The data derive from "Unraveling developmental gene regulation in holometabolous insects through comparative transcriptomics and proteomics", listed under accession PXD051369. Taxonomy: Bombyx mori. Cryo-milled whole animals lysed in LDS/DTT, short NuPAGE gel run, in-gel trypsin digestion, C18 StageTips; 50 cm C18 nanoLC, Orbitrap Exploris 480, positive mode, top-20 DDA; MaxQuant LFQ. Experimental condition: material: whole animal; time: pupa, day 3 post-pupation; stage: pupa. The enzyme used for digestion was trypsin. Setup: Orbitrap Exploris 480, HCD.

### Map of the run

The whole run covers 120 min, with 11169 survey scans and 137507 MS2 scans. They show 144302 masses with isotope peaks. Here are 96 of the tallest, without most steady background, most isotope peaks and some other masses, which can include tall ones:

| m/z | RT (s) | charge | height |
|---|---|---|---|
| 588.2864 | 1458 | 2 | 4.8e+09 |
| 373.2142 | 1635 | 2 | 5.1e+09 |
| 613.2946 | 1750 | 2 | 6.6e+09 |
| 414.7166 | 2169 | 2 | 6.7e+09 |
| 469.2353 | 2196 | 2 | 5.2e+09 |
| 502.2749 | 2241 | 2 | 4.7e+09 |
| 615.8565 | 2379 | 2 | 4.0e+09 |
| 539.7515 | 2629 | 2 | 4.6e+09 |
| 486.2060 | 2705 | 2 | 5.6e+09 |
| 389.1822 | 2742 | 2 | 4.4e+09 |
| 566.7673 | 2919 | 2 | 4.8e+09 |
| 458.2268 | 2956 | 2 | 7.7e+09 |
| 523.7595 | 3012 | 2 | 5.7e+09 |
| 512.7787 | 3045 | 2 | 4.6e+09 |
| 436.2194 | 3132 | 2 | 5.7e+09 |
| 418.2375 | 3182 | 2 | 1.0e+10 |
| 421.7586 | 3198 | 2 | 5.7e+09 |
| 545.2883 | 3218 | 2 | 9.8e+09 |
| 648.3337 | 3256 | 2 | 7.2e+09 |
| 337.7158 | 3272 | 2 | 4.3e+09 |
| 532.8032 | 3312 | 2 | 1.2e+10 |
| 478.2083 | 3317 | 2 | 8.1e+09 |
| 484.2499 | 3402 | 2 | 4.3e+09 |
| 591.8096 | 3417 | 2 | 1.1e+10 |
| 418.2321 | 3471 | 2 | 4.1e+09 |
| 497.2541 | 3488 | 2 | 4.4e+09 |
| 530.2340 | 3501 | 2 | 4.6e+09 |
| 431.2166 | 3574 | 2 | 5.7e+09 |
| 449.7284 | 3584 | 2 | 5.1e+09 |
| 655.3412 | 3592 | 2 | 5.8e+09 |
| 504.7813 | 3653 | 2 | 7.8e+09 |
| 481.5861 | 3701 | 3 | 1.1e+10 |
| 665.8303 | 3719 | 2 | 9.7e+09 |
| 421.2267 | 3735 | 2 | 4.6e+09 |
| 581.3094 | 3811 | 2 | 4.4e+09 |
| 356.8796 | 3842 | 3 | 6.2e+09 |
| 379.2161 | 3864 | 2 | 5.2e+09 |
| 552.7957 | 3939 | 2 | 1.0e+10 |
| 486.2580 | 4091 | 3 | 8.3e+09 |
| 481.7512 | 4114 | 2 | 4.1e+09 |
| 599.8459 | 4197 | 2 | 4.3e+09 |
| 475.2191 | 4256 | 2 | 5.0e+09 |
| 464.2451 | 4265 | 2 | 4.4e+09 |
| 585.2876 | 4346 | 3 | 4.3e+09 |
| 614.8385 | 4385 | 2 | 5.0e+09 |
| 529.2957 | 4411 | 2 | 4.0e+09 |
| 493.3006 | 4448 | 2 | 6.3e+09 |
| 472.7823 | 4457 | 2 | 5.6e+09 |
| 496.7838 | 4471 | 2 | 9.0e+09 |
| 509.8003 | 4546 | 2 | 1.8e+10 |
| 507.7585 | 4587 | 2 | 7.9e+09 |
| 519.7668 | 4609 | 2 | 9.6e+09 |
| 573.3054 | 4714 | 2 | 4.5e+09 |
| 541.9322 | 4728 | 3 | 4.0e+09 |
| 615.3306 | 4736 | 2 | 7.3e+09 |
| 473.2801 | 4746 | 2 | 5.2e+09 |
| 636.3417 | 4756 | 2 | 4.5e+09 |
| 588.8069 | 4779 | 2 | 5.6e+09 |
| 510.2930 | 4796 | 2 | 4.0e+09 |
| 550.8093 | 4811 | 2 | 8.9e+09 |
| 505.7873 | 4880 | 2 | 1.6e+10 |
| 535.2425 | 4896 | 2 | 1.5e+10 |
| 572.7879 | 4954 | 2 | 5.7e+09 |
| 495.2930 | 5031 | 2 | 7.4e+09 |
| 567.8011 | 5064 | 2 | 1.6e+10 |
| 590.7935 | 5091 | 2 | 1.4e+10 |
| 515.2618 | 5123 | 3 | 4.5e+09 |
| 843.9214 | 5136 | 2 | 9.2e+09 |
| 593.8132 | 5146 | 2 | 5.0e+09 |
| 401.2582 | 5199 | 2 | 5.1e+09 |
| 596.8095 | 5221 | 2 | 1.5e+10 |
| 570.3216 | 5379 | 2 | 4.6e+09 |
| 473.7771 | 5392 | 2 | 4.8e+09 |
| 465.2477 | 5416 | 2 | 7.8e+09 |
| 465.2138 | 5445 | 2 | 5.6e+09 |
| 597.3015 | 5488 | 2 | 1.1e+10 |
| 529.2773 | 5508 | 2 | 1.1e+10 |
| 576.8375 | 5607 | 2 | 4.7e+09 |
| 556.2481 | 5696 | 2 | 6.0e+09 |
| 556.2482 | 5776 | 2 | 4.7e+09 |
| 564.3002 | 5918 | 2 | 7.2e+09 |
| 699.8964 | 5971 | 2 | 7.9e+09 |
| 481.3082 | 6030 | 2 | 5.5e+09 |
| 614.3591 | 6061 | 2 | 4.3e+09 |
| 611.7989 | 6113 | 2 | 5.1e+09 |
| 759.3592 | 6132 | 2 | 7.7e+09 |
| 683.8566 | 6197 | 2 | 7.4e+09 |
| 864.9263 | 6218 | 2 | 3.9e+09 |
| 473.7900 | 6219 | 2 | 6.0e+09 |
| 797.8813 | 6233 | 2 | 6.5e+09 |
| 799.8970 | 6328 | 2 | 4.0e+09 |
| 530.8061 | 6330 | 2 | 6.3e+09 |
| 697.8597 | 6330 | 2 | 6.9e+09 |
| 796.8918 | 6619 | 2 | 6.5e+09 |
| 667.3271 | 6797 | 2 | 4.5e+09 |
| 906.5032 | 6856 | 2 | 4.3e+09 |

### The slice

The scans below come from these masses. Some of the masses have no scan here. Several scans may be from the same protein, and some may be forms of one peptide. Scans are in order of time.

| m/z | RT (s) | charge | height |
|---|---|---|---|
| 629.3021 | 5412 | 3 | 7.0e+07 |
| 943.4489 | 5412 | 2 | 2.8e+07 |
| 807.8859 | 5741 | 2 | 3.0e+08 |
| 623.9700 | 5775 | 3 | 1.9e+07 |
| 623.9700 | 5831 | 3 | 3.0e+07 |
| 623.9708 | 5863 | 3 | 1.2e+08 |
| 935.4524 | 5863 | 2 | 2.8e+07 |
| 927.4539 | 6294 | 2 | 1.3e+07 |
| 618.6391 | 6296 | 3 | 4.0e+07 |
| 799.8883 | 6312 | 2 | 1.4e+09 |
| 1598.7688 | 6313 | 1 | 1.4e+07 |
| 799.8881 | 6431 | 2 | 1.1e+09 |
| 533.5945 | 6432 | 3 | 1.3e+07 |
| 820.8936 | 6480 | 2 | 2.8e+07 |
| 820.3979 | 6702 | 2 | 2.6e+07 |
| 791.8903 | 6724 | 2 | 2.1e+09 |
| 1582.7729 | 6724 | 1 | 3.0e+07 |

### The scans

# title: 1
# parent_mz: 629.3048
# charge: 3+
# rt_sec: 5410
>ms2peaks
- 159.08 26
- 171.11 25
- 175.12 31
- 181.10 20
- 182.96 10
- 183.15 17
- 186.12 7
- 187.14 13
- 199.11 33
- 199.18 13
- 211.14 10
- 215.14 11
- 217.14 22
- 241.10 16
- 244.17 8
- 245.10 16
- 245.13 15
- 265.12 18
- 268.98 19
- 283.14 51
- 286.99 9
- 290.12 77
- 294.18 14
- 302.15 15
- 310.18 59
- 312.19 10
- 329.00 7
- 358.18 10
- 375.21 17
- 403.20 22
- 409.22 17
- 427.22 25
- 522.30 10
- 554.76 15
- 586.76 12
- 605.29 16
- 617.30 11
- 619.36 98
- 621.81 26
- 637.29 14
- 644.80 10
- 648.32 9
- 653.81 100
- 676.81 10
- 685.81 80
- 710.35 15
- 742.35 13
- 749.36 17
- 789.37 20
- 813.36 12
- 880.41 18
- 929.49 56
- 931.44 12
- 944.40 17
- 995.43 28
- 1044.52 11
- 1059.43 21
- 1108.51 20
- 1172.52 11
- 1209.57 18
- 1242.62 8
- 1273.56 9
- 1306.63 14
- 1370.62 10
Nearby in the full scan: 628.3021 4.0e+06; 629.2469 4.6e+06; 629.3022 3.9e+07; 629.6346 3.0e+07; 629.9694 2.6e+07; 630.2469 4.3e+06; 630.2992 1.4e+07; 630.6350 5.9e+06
Assignment: TGMLLPTLDMTM[Oxidation]M[Oxidation]KDR (probable, 95%)
From: Sex-specific storage-protein 1 (SP1, P09179)
Identified fragments:
159.08: b2
175.12: y1
283.14: y4^2
290.12: b3
294.18: int LPT-18
302.15: int GML
312.19: int LPT
375.21: a4
403.20: b4
427.22: int PTLD
554.76: y9-64^2
586.76: y9^2
605.29: y10-64^2
637.29: y10^2
648.32: y5-64
653.81: y11-64^2
676.81: y11-18^2
685.81: y11^2
710.35: y12-64^2
742.35: y12^2
749.36: y6-64
813.36: y6
880.41: y7-64
944.40: y7
995.43: y8-64
1059.43: y8
1108.51: y9-64
1172.52: y9
1209.57: y10-64
1273.56: y10
1370.62: y11

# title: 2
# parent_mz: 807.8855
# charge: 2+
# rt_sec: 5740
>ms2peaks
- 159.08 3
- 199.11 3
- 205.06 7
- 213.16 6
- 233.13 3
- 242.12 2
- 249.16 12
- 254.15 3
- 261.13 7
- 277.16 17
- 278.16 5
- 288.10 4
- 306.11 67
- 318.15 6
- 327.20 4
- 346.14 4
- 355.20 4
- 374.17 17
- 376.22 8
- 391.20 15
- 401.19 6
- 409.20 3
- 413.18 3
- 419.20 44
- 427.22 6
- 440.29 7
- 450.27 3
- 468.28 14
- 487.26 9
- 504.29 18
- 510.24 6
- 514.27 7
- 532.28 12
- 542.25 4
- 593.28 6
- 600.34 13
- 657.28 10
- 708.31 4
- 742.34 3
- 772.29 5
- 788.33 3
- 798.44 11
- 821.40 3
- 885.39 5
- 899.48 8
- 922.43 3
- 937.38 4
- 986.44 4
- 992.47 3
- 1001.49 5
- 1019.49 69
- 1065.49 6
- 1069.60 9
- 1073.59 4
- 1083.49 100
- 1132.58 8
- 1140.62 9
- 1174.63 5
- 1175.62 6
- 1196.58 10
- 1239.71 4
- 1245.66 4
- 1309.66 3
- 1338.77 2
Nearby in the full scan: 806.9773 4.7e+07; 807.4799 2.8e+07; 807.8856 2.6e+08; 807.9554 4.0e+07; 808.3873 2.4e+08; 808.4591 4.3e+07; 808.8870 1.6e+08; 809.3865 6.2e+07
Assignment: TGM[Oxidation]LLPTLDM[Oxidation]TMMK (secure, 99%)
From: Sex-specific storage-protein 1 (SP1, P09179)
Identified fragments:
159.08: b2
199.11: int PT
205.06: int GM[Oxidation]
242.12: b3-64
261.13: y2-17
278.16: y2
288.10: b3-18
306.11: b3
318.15: int GM[Oxidation]L
355.20: b4-64
391.20: a4
401.19: b4-18
409.20: y3
419.20: b4
427.22: int PTLD
468.28: b5-64
504.29: a5
510.24: y4
514.27: b5-18
532.28: b5
542.25: y9^2
593.28: y5-64
657.28: y5
708.31: y6-64
821.40: y7-64
885.39: y7
986.44: y8
1019.49: y9-64
1065.49: y9-18
1083.49: y9
1132.58: y10-64
1196.58: y10
1245.66: y11-64
1309.66: y11
Likely co-fragmented peptide: YIVVAGITPTPLGEGK (2+), giving b2 277.16, b3 376.22, y6 600.34, y8 798.44, y9 899.48, y11 1069.60, y12 1140.62, y14 1338.77

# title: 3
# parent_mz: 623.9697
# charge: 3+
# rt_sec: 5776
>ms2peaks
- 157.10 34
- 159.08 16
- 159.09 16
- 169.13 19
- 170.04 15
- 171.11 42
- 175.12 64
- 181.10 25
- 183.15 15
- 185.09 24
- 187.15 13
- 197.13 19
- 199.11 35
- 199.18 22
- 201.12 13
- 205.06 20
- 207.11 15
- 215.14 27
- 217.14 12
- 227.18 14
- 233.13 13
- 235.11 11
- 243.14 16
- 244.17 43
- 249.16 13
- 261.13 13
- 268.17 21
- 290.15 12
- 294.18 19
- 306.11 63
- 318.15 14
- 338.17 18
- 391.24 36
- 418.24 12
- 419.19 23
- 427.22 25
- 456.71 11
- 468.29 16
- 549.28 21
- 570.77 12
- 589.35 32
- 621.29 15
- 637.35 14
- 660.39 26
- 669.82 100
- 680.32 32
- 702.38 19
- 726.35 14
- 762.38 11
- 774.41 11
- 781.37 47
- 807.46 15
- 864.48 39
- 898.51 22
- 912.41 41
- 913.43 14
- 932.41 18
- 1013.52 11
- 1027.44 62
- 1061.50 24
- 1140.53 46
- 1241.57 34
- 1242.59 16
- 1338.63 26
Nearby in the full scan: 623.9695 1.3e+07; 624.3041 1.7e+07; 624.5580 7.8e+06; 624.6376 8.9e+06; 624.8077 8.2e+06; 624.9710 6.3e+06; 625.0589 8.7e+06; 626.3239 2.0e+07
Against scan 2, the neutral mass is about 255.13 Da heavier. The peaks in common include that scan's b2, b3 and b4. Shifted by that mass, divided by the ion's charge: that scan's y5 to 912.41 (y7 here), y7 to 1140.53 (y9 here), y8 to 1241.57 (y10 here), y9 to 1338.63 (y11 here), y9^2 to 669.82 (y11^2 here).
Assignment: TGM[Oxidation]LLPTLDMTMMKDR (secure, 99%)
From: Sex-specific storage-protein 1 (SP1, P09179)
Identified fragments:
159.08: b2
171.11: int PT-28
175.12: y1
181.10: int PT-18
187.15: int TL-28
197.13: int TL-18
199.11: int PT
199.18: int LL-28
205.06: int GM[Oxidation]
215.14: int TL
227.18: int LL
233.13: int M[Oxidation]L-28
261.13: int M[Oxidation]L
290.15: y2
306.11: b3
318.15: int GM[Oxidation]L
418.24: y3
419.19: b4
427.22: int PTLD
456.71: y7^2
468.29: b5-64
549.28: y4
570.77: y9^2
621.29: y10^2
669.82: y11^2
680.32: y5
726.35: y12^2
781.37: y6
912.41: y7
1027.44: y8
1140.53: y9
1241.57: y10
1338.63: y11

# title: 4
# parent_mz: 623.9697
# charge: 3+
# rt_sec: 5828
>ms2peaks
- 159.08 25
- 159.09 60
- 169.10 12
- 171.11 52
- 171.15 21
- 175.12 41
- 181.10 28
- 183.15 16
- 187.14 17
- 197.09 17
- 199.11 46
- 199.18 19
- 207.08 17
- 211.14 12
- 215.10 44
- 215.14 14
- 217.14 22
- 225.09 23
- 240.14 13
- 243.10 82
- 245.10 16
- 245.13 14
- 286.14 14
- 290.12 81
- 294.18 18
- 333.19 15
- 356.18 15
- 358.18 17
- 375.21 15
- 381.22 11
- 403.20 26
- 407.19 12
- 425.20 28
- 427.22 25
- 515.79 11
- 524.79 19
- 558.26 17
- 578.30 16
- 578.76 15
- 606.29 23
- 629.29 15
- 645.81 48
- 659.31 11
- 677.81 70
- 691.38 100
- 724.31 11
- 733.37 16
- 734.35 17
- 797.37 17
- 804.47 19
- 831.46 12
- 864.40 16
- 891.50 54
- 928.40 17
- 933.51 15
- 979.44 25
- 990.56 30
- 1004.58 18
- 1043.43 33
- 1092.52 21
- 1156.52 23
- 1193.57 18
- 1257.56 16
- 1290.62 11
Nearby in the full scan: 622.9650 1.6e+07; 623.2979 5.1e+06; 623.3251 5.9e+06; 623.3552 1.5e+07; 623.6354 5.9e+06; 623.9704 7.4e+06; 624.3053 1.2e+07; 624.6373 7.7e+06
Compared with scan 1, the neutral mass is about 16.01 Da lighter. The peaks in common include scan 1's b2, b3, b4 and y1. Moved by the same mass, divided by the ion's charge: scan 1's y6 to 797.37, y7 to 928.40, y8 to 1043.43, y9 to 1156.52, y9^2 to 578.76.
Assignment: TGMLLPTLDMTMM[Oxidation]KDR (uncertain, 55%); TGMLLPTLDMTM[Oxidation]MKDR (uncertain, 45%)
The fragments leave the site open.
From: Sex-specific storage-protein 1 (SP1, P09179)
Identified fragments, taking the likeliest candidate:
159.08: b2
175.12: y1
290.12: b3
375.21: a4
403.20: b4
427.22: int PTLD
558.26: int PTLDM
578.76: y9^2
629.29: y10^2
645.81: y11-64^2
659.31: int PTLDMT
677.81: y11^2
733.37: y6-64
734.35: y12^2
797.37: y6
928.40: y7
979.44: y8-64
1043.43: y8
1092.52: y9-64
1156.52: y9
1193.57: y10-64
1257.56: y10
1290.62: y11-64

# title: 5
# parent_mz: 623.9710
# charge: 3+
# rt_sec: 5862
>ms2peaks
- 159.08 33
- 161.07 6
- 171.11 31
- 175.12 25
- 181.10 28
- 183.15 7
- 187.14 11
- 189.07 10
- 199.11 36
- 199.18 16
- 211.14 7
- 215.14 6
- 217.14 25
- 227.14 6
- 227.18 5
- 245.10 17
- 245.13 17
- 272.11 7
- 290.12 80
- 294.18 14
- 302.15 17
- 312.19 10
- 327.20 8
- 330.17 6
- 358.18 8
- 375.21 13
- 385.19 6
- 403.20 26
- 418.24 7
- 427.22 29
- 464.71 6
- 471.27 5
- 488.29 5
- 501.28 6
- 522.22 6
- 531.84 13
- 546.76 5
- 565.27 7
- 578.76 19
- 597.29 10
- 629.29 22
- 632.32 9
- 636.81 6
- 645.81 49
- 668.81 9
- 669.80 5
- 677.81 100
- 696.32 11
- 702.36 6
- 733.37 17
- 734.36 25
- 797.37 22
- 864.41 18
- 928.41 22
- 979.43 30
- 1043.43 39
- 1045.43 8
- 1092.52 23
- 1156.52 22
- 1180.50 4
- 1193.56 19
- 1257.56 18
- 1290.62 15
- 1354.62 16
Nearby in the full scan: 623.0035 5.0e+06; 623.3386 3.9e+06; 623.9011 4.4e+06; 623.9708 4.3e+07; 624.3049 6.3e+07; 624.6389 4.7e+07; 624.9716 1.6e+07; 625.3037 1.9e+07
Same precursor as scan 3. A modification may sit on another residue here, which would move the fragments between the two sites. Shared peaks include that scan's b2, y1 and y3.
Assignment: TGMLLPTLDMTMM[Oxidation]KDR (probable, 90%); TGMLLPTLDMTM[Oxidation]MKDR (outside chance, 5%)
The fragments leave the site open.
From: Sex-specific storage-protein 1 (SP1, P09179)
Identified fragments, taking the likeliest candidate:
159.08: b2
161.07: int GM-28
171.11: int PT-28
175.12: y1
181.10: int PT-18
183.15: int LP-28
187.14: int TL-28
189.07: int GM
199.11: int PT
199.18: int LL-28
211.14: int LP
215.14: int TL
217.14: int ML-28
227.18: int LL
245.13: int ML
272.11: b3-18
290.12: b3
294.18: int LPT-18
302.15: int GML
312.19: int LPT
330.17: int TLD
375.21: a4
385.19: b4-18
403.20: b4
418.24: y3
427.22: int PTLD
464.71: y7^2
501.28: y4-64
522.22: y8^2
546.76: y9-64^2
565.27: y4
578.76: y9^2
597.29: y10-64^2
629.29: y10^2
632.32: y5-64
645.81: y11-64^2
668.81: y11-18^2
677.81: y11^2
696.32: y5
702.36: y12-64^2
733.37: y6-64
734.36: y12^2
797.37: y6
864.41: y7-64
928.41: y7
979.43: y8-64
1043.43: y8
1092.52: y9-64
1156.52: y9
1257.56: y10
1290.62: y11-64
1354.62: y11

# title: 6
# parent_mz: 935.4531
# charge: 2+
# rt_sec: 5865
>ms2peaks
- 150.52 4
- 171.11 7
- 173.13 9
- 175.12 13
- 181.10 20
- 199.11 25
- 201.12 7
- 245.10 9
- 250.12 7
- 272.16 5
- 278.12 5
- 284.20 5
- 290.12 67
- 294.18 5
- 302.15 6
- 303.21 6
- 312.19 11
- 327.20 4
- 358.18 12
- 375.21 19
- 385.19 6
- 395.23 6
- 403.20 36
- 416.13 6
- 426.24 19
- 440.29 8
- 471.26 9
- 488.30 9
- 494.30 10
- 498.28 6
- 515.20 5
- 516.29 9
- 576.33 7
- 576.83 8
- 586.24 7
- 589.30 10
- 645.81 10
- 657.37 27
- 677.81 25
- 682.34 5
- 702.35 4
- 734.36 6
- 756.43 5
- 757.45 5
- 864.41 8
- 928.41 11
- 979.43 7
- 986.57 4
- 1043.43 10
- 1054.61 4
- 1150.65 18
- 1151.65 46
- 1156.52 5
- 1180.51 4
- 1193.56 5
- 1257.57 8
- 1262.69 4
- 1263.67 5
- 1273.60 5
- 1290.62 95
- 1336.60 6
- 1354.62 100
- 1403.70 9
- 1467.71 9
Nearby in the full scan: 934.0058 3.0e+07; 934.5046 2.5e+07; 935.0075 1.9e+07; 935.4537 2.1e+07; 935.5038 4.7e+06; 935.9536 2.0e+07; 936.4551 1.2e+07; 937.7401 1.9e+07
Assignment: TGMLLPTLDM[Oxidation]TMMKDR (uncertain, 40%); TGMLLPTLDMTM[Oxidation]MKDR (outside chance, 30%); TGMLLPTLDMTMM[Oxidation]KDR (outside chance, 25%)
The fragments leave the site open.
From: Sex-specific storage-protein 1 (SP1, P09179)
Identified fragments, taking the likeliest candidate:
175.12: y1
290.12: b3
294.18: int LPT-18
302.15: int GML
312.19: int LPT
375.21: a4
385.19: b4-18
403.20: b4
488.30: a5
498.28: b5-18
516.29: b5
645.81: y11-64^2
677.81: y11^2
734.36: y12^2
864.41: y7-64
928.41: y7
979.43: y8-64
1043.43: y8
1156.52: y9
1193.56: y10-64
1257.57: y10
1290.62: y11-64
1336.60: y11-18
1354.62: y11
1403.70: y12-64
1467.71: y12

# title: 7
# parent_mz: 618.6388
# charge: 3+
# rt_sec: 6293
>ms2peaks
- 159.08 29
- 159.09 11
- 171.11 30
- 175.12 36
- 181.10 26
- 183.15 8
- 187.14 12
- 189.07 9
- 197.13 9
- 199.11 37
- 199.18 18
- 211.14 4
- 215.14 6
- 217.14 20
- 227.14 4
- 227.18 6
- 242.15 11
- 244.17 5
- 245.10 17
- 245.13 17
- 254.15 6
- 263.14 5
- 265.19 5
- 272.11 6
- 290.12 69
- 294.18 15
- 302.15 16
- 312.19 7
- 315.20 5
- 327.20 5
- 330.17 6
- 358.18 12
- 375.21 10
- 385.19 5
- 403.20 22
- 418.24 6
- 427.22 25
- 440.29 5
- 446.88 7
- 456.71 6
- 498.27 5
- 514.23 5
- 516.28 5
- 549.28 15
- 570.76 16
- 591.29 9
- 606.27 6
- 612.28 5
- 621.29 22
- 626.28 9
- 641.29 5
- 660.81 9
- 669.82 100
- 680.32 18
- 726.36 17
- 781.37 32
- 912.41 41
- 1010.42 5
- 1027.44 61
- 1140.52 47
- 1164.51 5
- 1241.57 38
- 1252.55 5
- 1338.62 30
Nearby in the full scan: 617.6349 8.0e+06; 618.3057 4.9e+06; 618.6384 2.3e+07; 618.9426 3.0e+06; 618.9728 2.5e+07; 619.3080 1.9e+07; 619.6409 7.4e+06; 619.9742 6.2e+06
Against scan 3, the neutral mass is about 15.99 Da lighter. Shared peaks include scan 3's y8, y9, y9^2, y10, y10^2, y11, y11^2 and y12^2. Moved by the same mass: that scan's b3 to 290.12, b4 to 403.20.
Assignment: TGMLLPTLDMTMMKDR (secure, 99%)
From: Sex-specific storage-protein 1 (SP1, P09179)
Identified fragments:
159.08: b2
171.11: int PT-28
175.12: y1
181.10: int PT-18
183.15: int LP-28
187.14: int TL-28
189.07: int GM
197.13: int TL-18
199.11: int PT
199.18: int LL-28
211.14: int LP
215.14: int TL
217.14: int ML-28
227.18: int LL
245.13: int ML
272.11: b3-18
290.12: b3
294.18: int LPT-18
302.15: int GML
312.19: int LPT
330.17: int TLD
375.21: a4
385.19: b4-18
403.20: b4
418.24: y3
427.22: int PTLD
456.71: y7^2
498.27: b5-18
514.23: y8^2
516.28: b5
549.28: y4
570.76: y9^2
612.28: y10-18^2
621.29: y10^2
660.81: y11-18^2
669.82: y11^2
680.32: y5
726.36: y12^2
781.37: y6
912.41: y7
1010.42: y8-17
1027.44: y8
1140.52: y9
1241.57: y10
1338.62: y11

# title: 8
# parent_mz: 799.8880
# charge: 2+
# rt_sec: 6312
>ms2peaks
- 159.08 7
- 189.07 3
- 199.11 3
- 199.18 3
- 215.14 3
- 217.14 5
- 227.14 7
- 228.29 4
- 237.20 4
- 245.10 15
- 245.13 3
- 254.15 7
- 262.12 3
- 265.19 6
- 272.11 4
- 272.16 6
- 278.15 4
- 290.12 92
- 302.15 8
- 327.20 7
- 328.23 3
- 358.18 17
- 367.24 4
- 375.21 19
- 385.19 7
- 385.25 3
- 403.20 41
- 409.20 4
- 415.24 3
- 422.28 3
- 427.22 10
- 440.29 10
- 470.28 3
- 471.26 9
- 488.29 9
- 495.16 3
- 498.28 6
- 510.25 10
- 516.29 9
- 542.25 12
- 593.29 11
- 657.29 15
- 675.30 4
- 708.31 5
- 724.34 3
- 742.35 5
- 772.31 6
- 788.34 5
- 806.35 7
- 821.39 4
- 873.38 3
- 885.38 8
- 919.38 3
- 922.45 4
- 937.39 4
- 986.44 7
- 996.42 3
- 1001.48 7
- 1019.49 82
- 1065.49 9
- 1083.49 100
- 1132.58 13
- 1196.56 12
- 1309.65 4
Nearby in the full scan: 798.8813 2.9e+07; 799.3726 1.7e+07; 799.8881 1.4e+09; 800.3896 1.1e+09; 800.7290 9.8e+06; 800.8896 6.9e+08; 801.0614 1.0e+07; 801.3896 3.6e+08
Against scan 2, this peptide measures about 15.99 Da lighter. The peaks in common include that scan's y4, y5, y7, y8, y9, y9^2, y10 and y11. Moved by the same mass: scan 2's b3 to 290.12, b4 to 403.20, b5 to 516.29.
Assignment: TGMLLPTLDM[Oxidation]TMMK (secure, 98%)
From: Sex-specific storage-protein 1 (SP1, P09179)
Identified fragments:
159.08: b2
189.07: int GM
199.11: int PT
215.14: int TL
262.12: a3
272.11: b3-18
278.15: y2
290.12: b3
302.15: int GML
375.21: a4
385.19: b4-18
403.20: b4
409.20: y3
415.24: int GMLL
427.22: int PTLD
488.29: a5
495.16: int DM[Oxidation]TM
498.28: b5-18
510.25: y4
516.29: b5
542.25: y9^2
657.29: y5
708.31: y6-64
772.31: y6
821.39: y7-64
885.38: y7
986.44: y8
1019.49: y9-64
1065.49: y9-18
1083.49: y9
1132.58: y10-64
1196.56: y10
1309.65: y11

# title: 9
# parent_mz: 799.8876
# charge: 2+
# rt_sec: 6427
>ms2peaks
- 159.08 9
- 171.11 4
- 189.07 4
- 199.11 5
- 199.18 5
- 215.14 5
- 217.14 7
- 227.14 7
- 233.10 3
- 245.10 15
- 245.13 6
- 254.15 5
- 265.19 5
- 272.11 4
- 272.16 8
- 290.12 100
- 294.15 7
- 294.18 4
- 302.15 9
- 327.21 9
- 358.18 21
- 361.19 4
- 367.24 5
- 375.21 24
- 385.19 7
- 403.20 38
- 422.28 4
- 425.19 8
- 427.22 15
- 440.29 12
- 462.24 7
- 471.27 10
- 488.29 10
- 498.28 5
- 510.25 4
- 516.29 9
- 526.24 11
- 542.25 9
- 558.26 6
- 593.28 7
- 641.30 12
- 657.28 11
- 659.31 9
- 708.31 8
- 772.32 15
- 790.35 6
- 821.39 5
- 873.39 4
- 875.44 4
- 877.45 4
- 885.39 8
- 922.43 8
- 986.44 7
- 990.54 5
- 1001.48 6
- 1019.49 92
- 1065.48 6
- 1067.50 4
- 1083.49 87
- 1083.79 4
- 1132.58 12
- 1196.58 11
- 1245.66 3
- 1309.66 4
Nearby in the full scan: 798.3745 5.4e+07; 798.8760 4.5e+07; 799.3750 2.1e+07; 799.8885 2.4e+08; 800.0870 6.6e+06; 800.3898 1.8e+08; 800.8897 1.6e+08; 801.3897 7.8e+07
The same precursor as scan 8, but 2 min later. A modification may sit on another residue here, which would move the fragments between the two sites. Shared peaks include scan 8's y5, y6, y7, y8, y9, y9^2, y10 and y11.
Assignment: TGMLLPTLDMTMM[Oxidation]K (probable, 95%); TGMLLPTLDMTM[Oxidation]MK (outside chance, 5%)
The fragments leave the site open.
From: Sex-specific storage-protein 1 (SP1, P09179)
Identified fragments, taking the likeliest candidate:
159.08: b2
171.11: int PT-28
189.07: int GM
199.11: int PT
215.14: int TL
217.14: int ML-28
233.10: int MT
245.13: int ML
272.11: b3-18
290.12: b3
294.15: y2
302.15: int GML
361.19: y3-64
375.21: a4
385.19: b4-18
403.20: b4
425.19: y3
427.22: int PTLD
462.24: y4-64
488.29: a5
498.28: b5-18
510.25: y9-64^2
516.29: b5
526.24: y4
542.25: y9^2
558.26: int PTLDM
657.28: y5
659.31: int PTLDMT
708.31: y6-64
772.32: y6
885.39: y7
986.44: y8
1019.49: y9-64
1065.48: y9-18
1083.49: y9
1132.58: y10-64
1196.58: y10
1245.66: y11-64
1309.66: y11

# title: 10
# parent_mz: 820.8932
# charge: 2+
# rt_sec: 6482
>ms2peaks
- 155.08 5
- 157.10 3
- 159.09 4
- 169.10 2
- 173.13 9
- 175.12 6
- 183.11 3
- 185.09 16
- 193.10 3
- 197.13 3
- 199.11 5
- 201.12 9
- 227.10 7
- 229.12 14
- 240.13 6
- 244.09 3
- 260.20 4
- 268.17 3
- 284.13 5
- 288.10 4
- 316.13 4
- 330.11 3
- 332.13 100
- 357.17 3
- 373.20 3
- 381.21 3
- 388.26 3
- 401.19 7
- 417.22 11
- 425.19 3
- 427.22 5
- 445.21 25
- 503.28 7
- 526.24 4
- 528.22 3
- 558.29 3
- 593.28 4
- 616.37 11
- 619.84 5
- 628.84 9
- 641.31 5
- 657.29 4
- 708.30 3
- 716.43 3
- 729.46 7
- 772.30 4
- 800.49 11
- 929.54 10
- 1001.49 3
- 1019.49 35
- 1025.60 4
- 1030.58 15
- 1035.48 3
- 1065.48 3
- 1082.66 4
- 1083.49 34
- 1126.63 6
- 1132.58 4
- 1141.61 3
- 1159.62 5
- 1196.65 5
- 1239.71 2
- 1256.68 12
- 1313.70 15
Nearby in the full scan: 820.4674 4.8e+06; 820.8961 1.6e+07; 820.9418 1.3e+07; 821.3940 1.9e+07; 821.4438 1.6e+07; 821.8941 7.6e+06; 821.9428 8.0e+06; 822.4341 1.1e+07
Against scan 2, the neutral mass is about 26.02 Da heavier. The peaks in common include scan 2's y5 and y9. Shifted by that mass: that scan's b3 to 332.13, b4 to 445.21, b5 to 558.29.
Assignment: [Acetyl]-TGMLLPTLDMTMM[Oxidation]K (uncertain, 50%); [Acetyl]-TGMLLPTLDMTM[Oxidation]MK (uncertain, 40%)
The fragments leave the site open.
From: Sex-specific storage-protein 1 (SP1, P09179)
Identified fragments, taking the likeliest candidate:
332.13: b3
417.22: a4
425.19: y3
427.22: int PTLD
445.21: b4
526.24: y4
558.29: b5
593.28: y5-64
657.29: y5
708.30: y6-64
772.30: y6
1019.49: y9-64
1065.48: y9-18
1083.49: y9
1132.58: y10-64

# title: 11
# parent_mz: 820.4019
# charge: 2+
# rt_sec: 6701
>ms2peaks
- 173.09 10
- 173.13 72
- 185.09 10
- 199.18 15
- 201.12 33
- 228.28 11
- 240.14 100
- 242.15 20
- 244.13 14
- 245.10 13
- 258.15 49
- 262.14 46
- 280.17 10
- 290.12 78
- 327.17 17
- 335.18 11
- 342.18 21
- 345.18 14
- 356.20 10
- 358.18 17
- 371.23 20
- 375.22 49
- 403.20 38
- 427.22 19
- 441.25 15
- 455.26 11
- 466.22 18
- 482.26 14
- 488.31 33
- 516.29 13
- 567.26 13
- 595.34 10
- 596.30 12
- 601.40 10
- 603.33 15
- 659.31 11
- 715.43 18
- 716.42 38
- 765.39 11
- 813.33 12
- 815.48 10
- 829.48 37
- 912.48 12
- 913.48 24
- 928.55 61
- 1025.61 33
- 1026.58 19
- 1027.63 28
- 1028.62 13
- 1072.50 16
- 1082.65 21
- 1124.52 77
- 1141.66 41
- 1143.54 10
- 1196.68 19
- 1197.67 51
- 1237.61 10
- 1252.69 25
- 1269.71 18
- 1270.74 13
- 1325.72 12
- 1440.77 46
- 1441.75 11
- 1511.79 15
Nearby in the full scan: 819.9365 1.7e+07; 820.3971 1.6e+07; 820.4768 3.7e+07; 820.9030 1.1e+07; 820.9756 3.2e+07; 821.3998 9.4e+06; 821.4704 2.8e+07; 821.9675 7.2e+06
Relative to scan 8, this peptide measures about 41.03 Da heavier. Shared peaks include that scan's b3, b4 and b5. Moved by the same mass: that scan's y6 to 813.33, y9 to 1124.52, y10 to 1237.61.
Assignment: TGMLLPTLDMTMM[Carbamidomethyl]K (uncertain, 55%); TGMLLPTLDMTMMK[Carbamidomethyl] (outside chance, 15%)
The fragments leave the site open.
From: Sex-specific storage-protein 1 (SP1, P09179), if the peptide is right
Identified fragments, taking the likeliest candidate:
290.12: b3
335.18: y2
403.20: b4
466.22: y3
516.29: b5
567.26: y4
595.34: b6-18
813.33: y6
1124.52: y9
1237.61: y10

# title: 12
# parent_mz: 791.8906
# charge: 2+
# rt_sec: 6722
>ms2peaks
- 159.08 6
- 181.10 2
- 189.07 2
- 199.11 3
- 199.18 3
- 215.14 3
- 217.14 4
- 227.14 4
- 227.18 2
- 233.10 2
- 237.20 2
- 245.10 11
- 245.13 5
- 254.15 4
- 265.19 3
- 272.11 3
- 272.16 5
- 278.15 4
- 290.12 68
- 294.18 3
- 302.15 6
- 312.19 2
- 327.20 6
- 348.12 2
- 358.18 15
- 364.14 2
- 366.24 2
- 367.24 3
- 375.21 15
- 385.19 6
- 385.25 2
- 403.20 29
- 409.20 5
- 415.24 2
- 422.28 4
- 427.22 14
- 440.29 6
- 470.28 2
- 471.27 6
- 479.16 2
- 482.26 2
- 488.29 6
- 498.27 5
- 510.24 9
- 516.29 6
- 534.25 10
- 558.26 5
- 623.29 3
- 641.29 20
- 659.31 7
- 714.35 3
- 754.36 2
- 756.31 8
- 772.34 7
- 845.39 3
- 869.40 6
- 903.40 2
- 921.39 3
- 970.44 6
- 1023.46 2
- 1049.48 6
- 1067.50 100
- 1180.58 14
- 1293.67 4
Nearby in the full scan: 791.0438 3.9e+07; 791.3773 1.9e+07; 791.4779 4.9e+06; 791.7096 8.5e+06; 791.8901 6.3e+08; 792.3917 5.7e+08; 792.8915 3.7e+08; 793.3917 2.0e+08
Against scan 9, the neutral mass is about 15.99 Da lighter. The peaks in common include that scan's b2, b3, b4 and b5. Shifted by that mass: scan 9's y2 to 278.15, y3 to 409.20, y4 to 510.24, y5 to 641.29, y6 to 756.31.
Assignment: TGMLLPTLDMTMMK (secure, 99%)
From: Sex-specific storage-protein 1 (SP1, P09179)
Identified fragments:
159.08: b2
181.10: int PT-18
189.07: int GM
199.11: int PT
199.18: int LL-28
215.14: int TL
217.14: int ML-28
227.18: int LL
233.10: int MT
245.13: int ML
272.11: b3-18
278.15: y2
290.12: b3
294.18: int LPT-18
302.15: int GML
312.19: int LPT
348.12: int DMT
364.14: int MTM
375.21: a4
385.19: b4-18
403.20: b4
409.20: y3
415.24: int GMLL
427.22: int PTLD
479.16: int DMTM
488.29: a5
498.27: b5-18
510.24: y4
516.29: b5
534.25: y9^2
558.26: int PTLDM
641.29: y5
659.31: int PTLDMT
756.31: y6
869.40: y7
970.44: y8
1049.48: y9-18
1067.50: y9
1180.58: y10
1293.67: y11

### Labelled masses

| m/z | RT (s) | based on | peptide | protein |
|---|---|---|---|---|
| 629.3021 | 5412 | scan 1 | TGMLLPTLDMTM[Oxidation]M[Oxidation]KDR | SP1 |
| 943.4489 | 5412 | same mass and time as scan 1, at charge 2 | TGMLLPTLDMTM[Oxidation]M[Oxidation]KDR | SP1 |
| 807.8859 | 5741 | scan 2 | TGM[Oxidation]LLPTLDM[Oxidation]TMMK | SP1 |
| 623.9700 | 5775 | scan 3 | TGM[Oxidation]LLPTLDMTMMKDR | SP1 |
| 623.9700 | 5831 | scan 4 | TGMLLPTLDMTMM[Oxidation]KDR (site uncertain) | SP1 |
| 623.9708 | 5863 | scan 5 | TGMLLPTLDMTMM[Oxidation]KDR (site uncertain) | SP1 |
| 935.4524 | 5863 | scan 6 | TGMLLPTLDM[Oxidation]TMMKDR (site uncertain) | SP1 |
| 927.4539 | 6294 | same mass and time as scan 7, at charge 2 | TGMLLPTLDMTMMKDR | SP1 |
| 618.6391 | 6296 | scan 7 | TGMLLPTLDMTMMKDR | SP1 |
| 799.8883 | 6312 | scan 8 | TGMLLPTLDM[Oxidation]TMMK | SP1 |
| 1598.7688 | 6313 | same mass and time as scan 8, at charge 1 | TGMLLPTLDM[Oxidation]TMMK | SP1 |
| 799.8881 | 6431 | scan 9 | TGMLLPTLDMTMM[Oxidation]K (site uncertain) | SP1 |
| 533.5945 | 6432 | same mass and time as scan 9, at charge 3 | TGMLLPTLDMTMM[Oxidation]K (site uncertain) | SP1 |
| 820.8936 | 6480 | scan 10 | [Acetyl]-TGMLLPTLDMTMM[Oxidation]K (site uncertain) | SP1 |
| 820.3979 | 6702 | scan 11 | TGMLLPTLDMTMM[Carbamidomethyl]K (uncertain) | SP1, if the peptide is right |
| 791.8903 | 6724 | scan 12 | TGMLLPTLDMTMMK | SP1 |
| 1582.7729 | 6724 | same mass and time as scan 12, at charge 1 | TGMLLPTLDMTMMK | SP1 |

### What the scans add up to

- Scans 1, 2, 3, 4, 5, 6, 7, 8, 9, 10 and 12: 2 peptides of Sex-specific storage-protein 1 (SP1, P09179). These scans cover residues 643-658 of its 747 residues. Scan 11 may belong here too.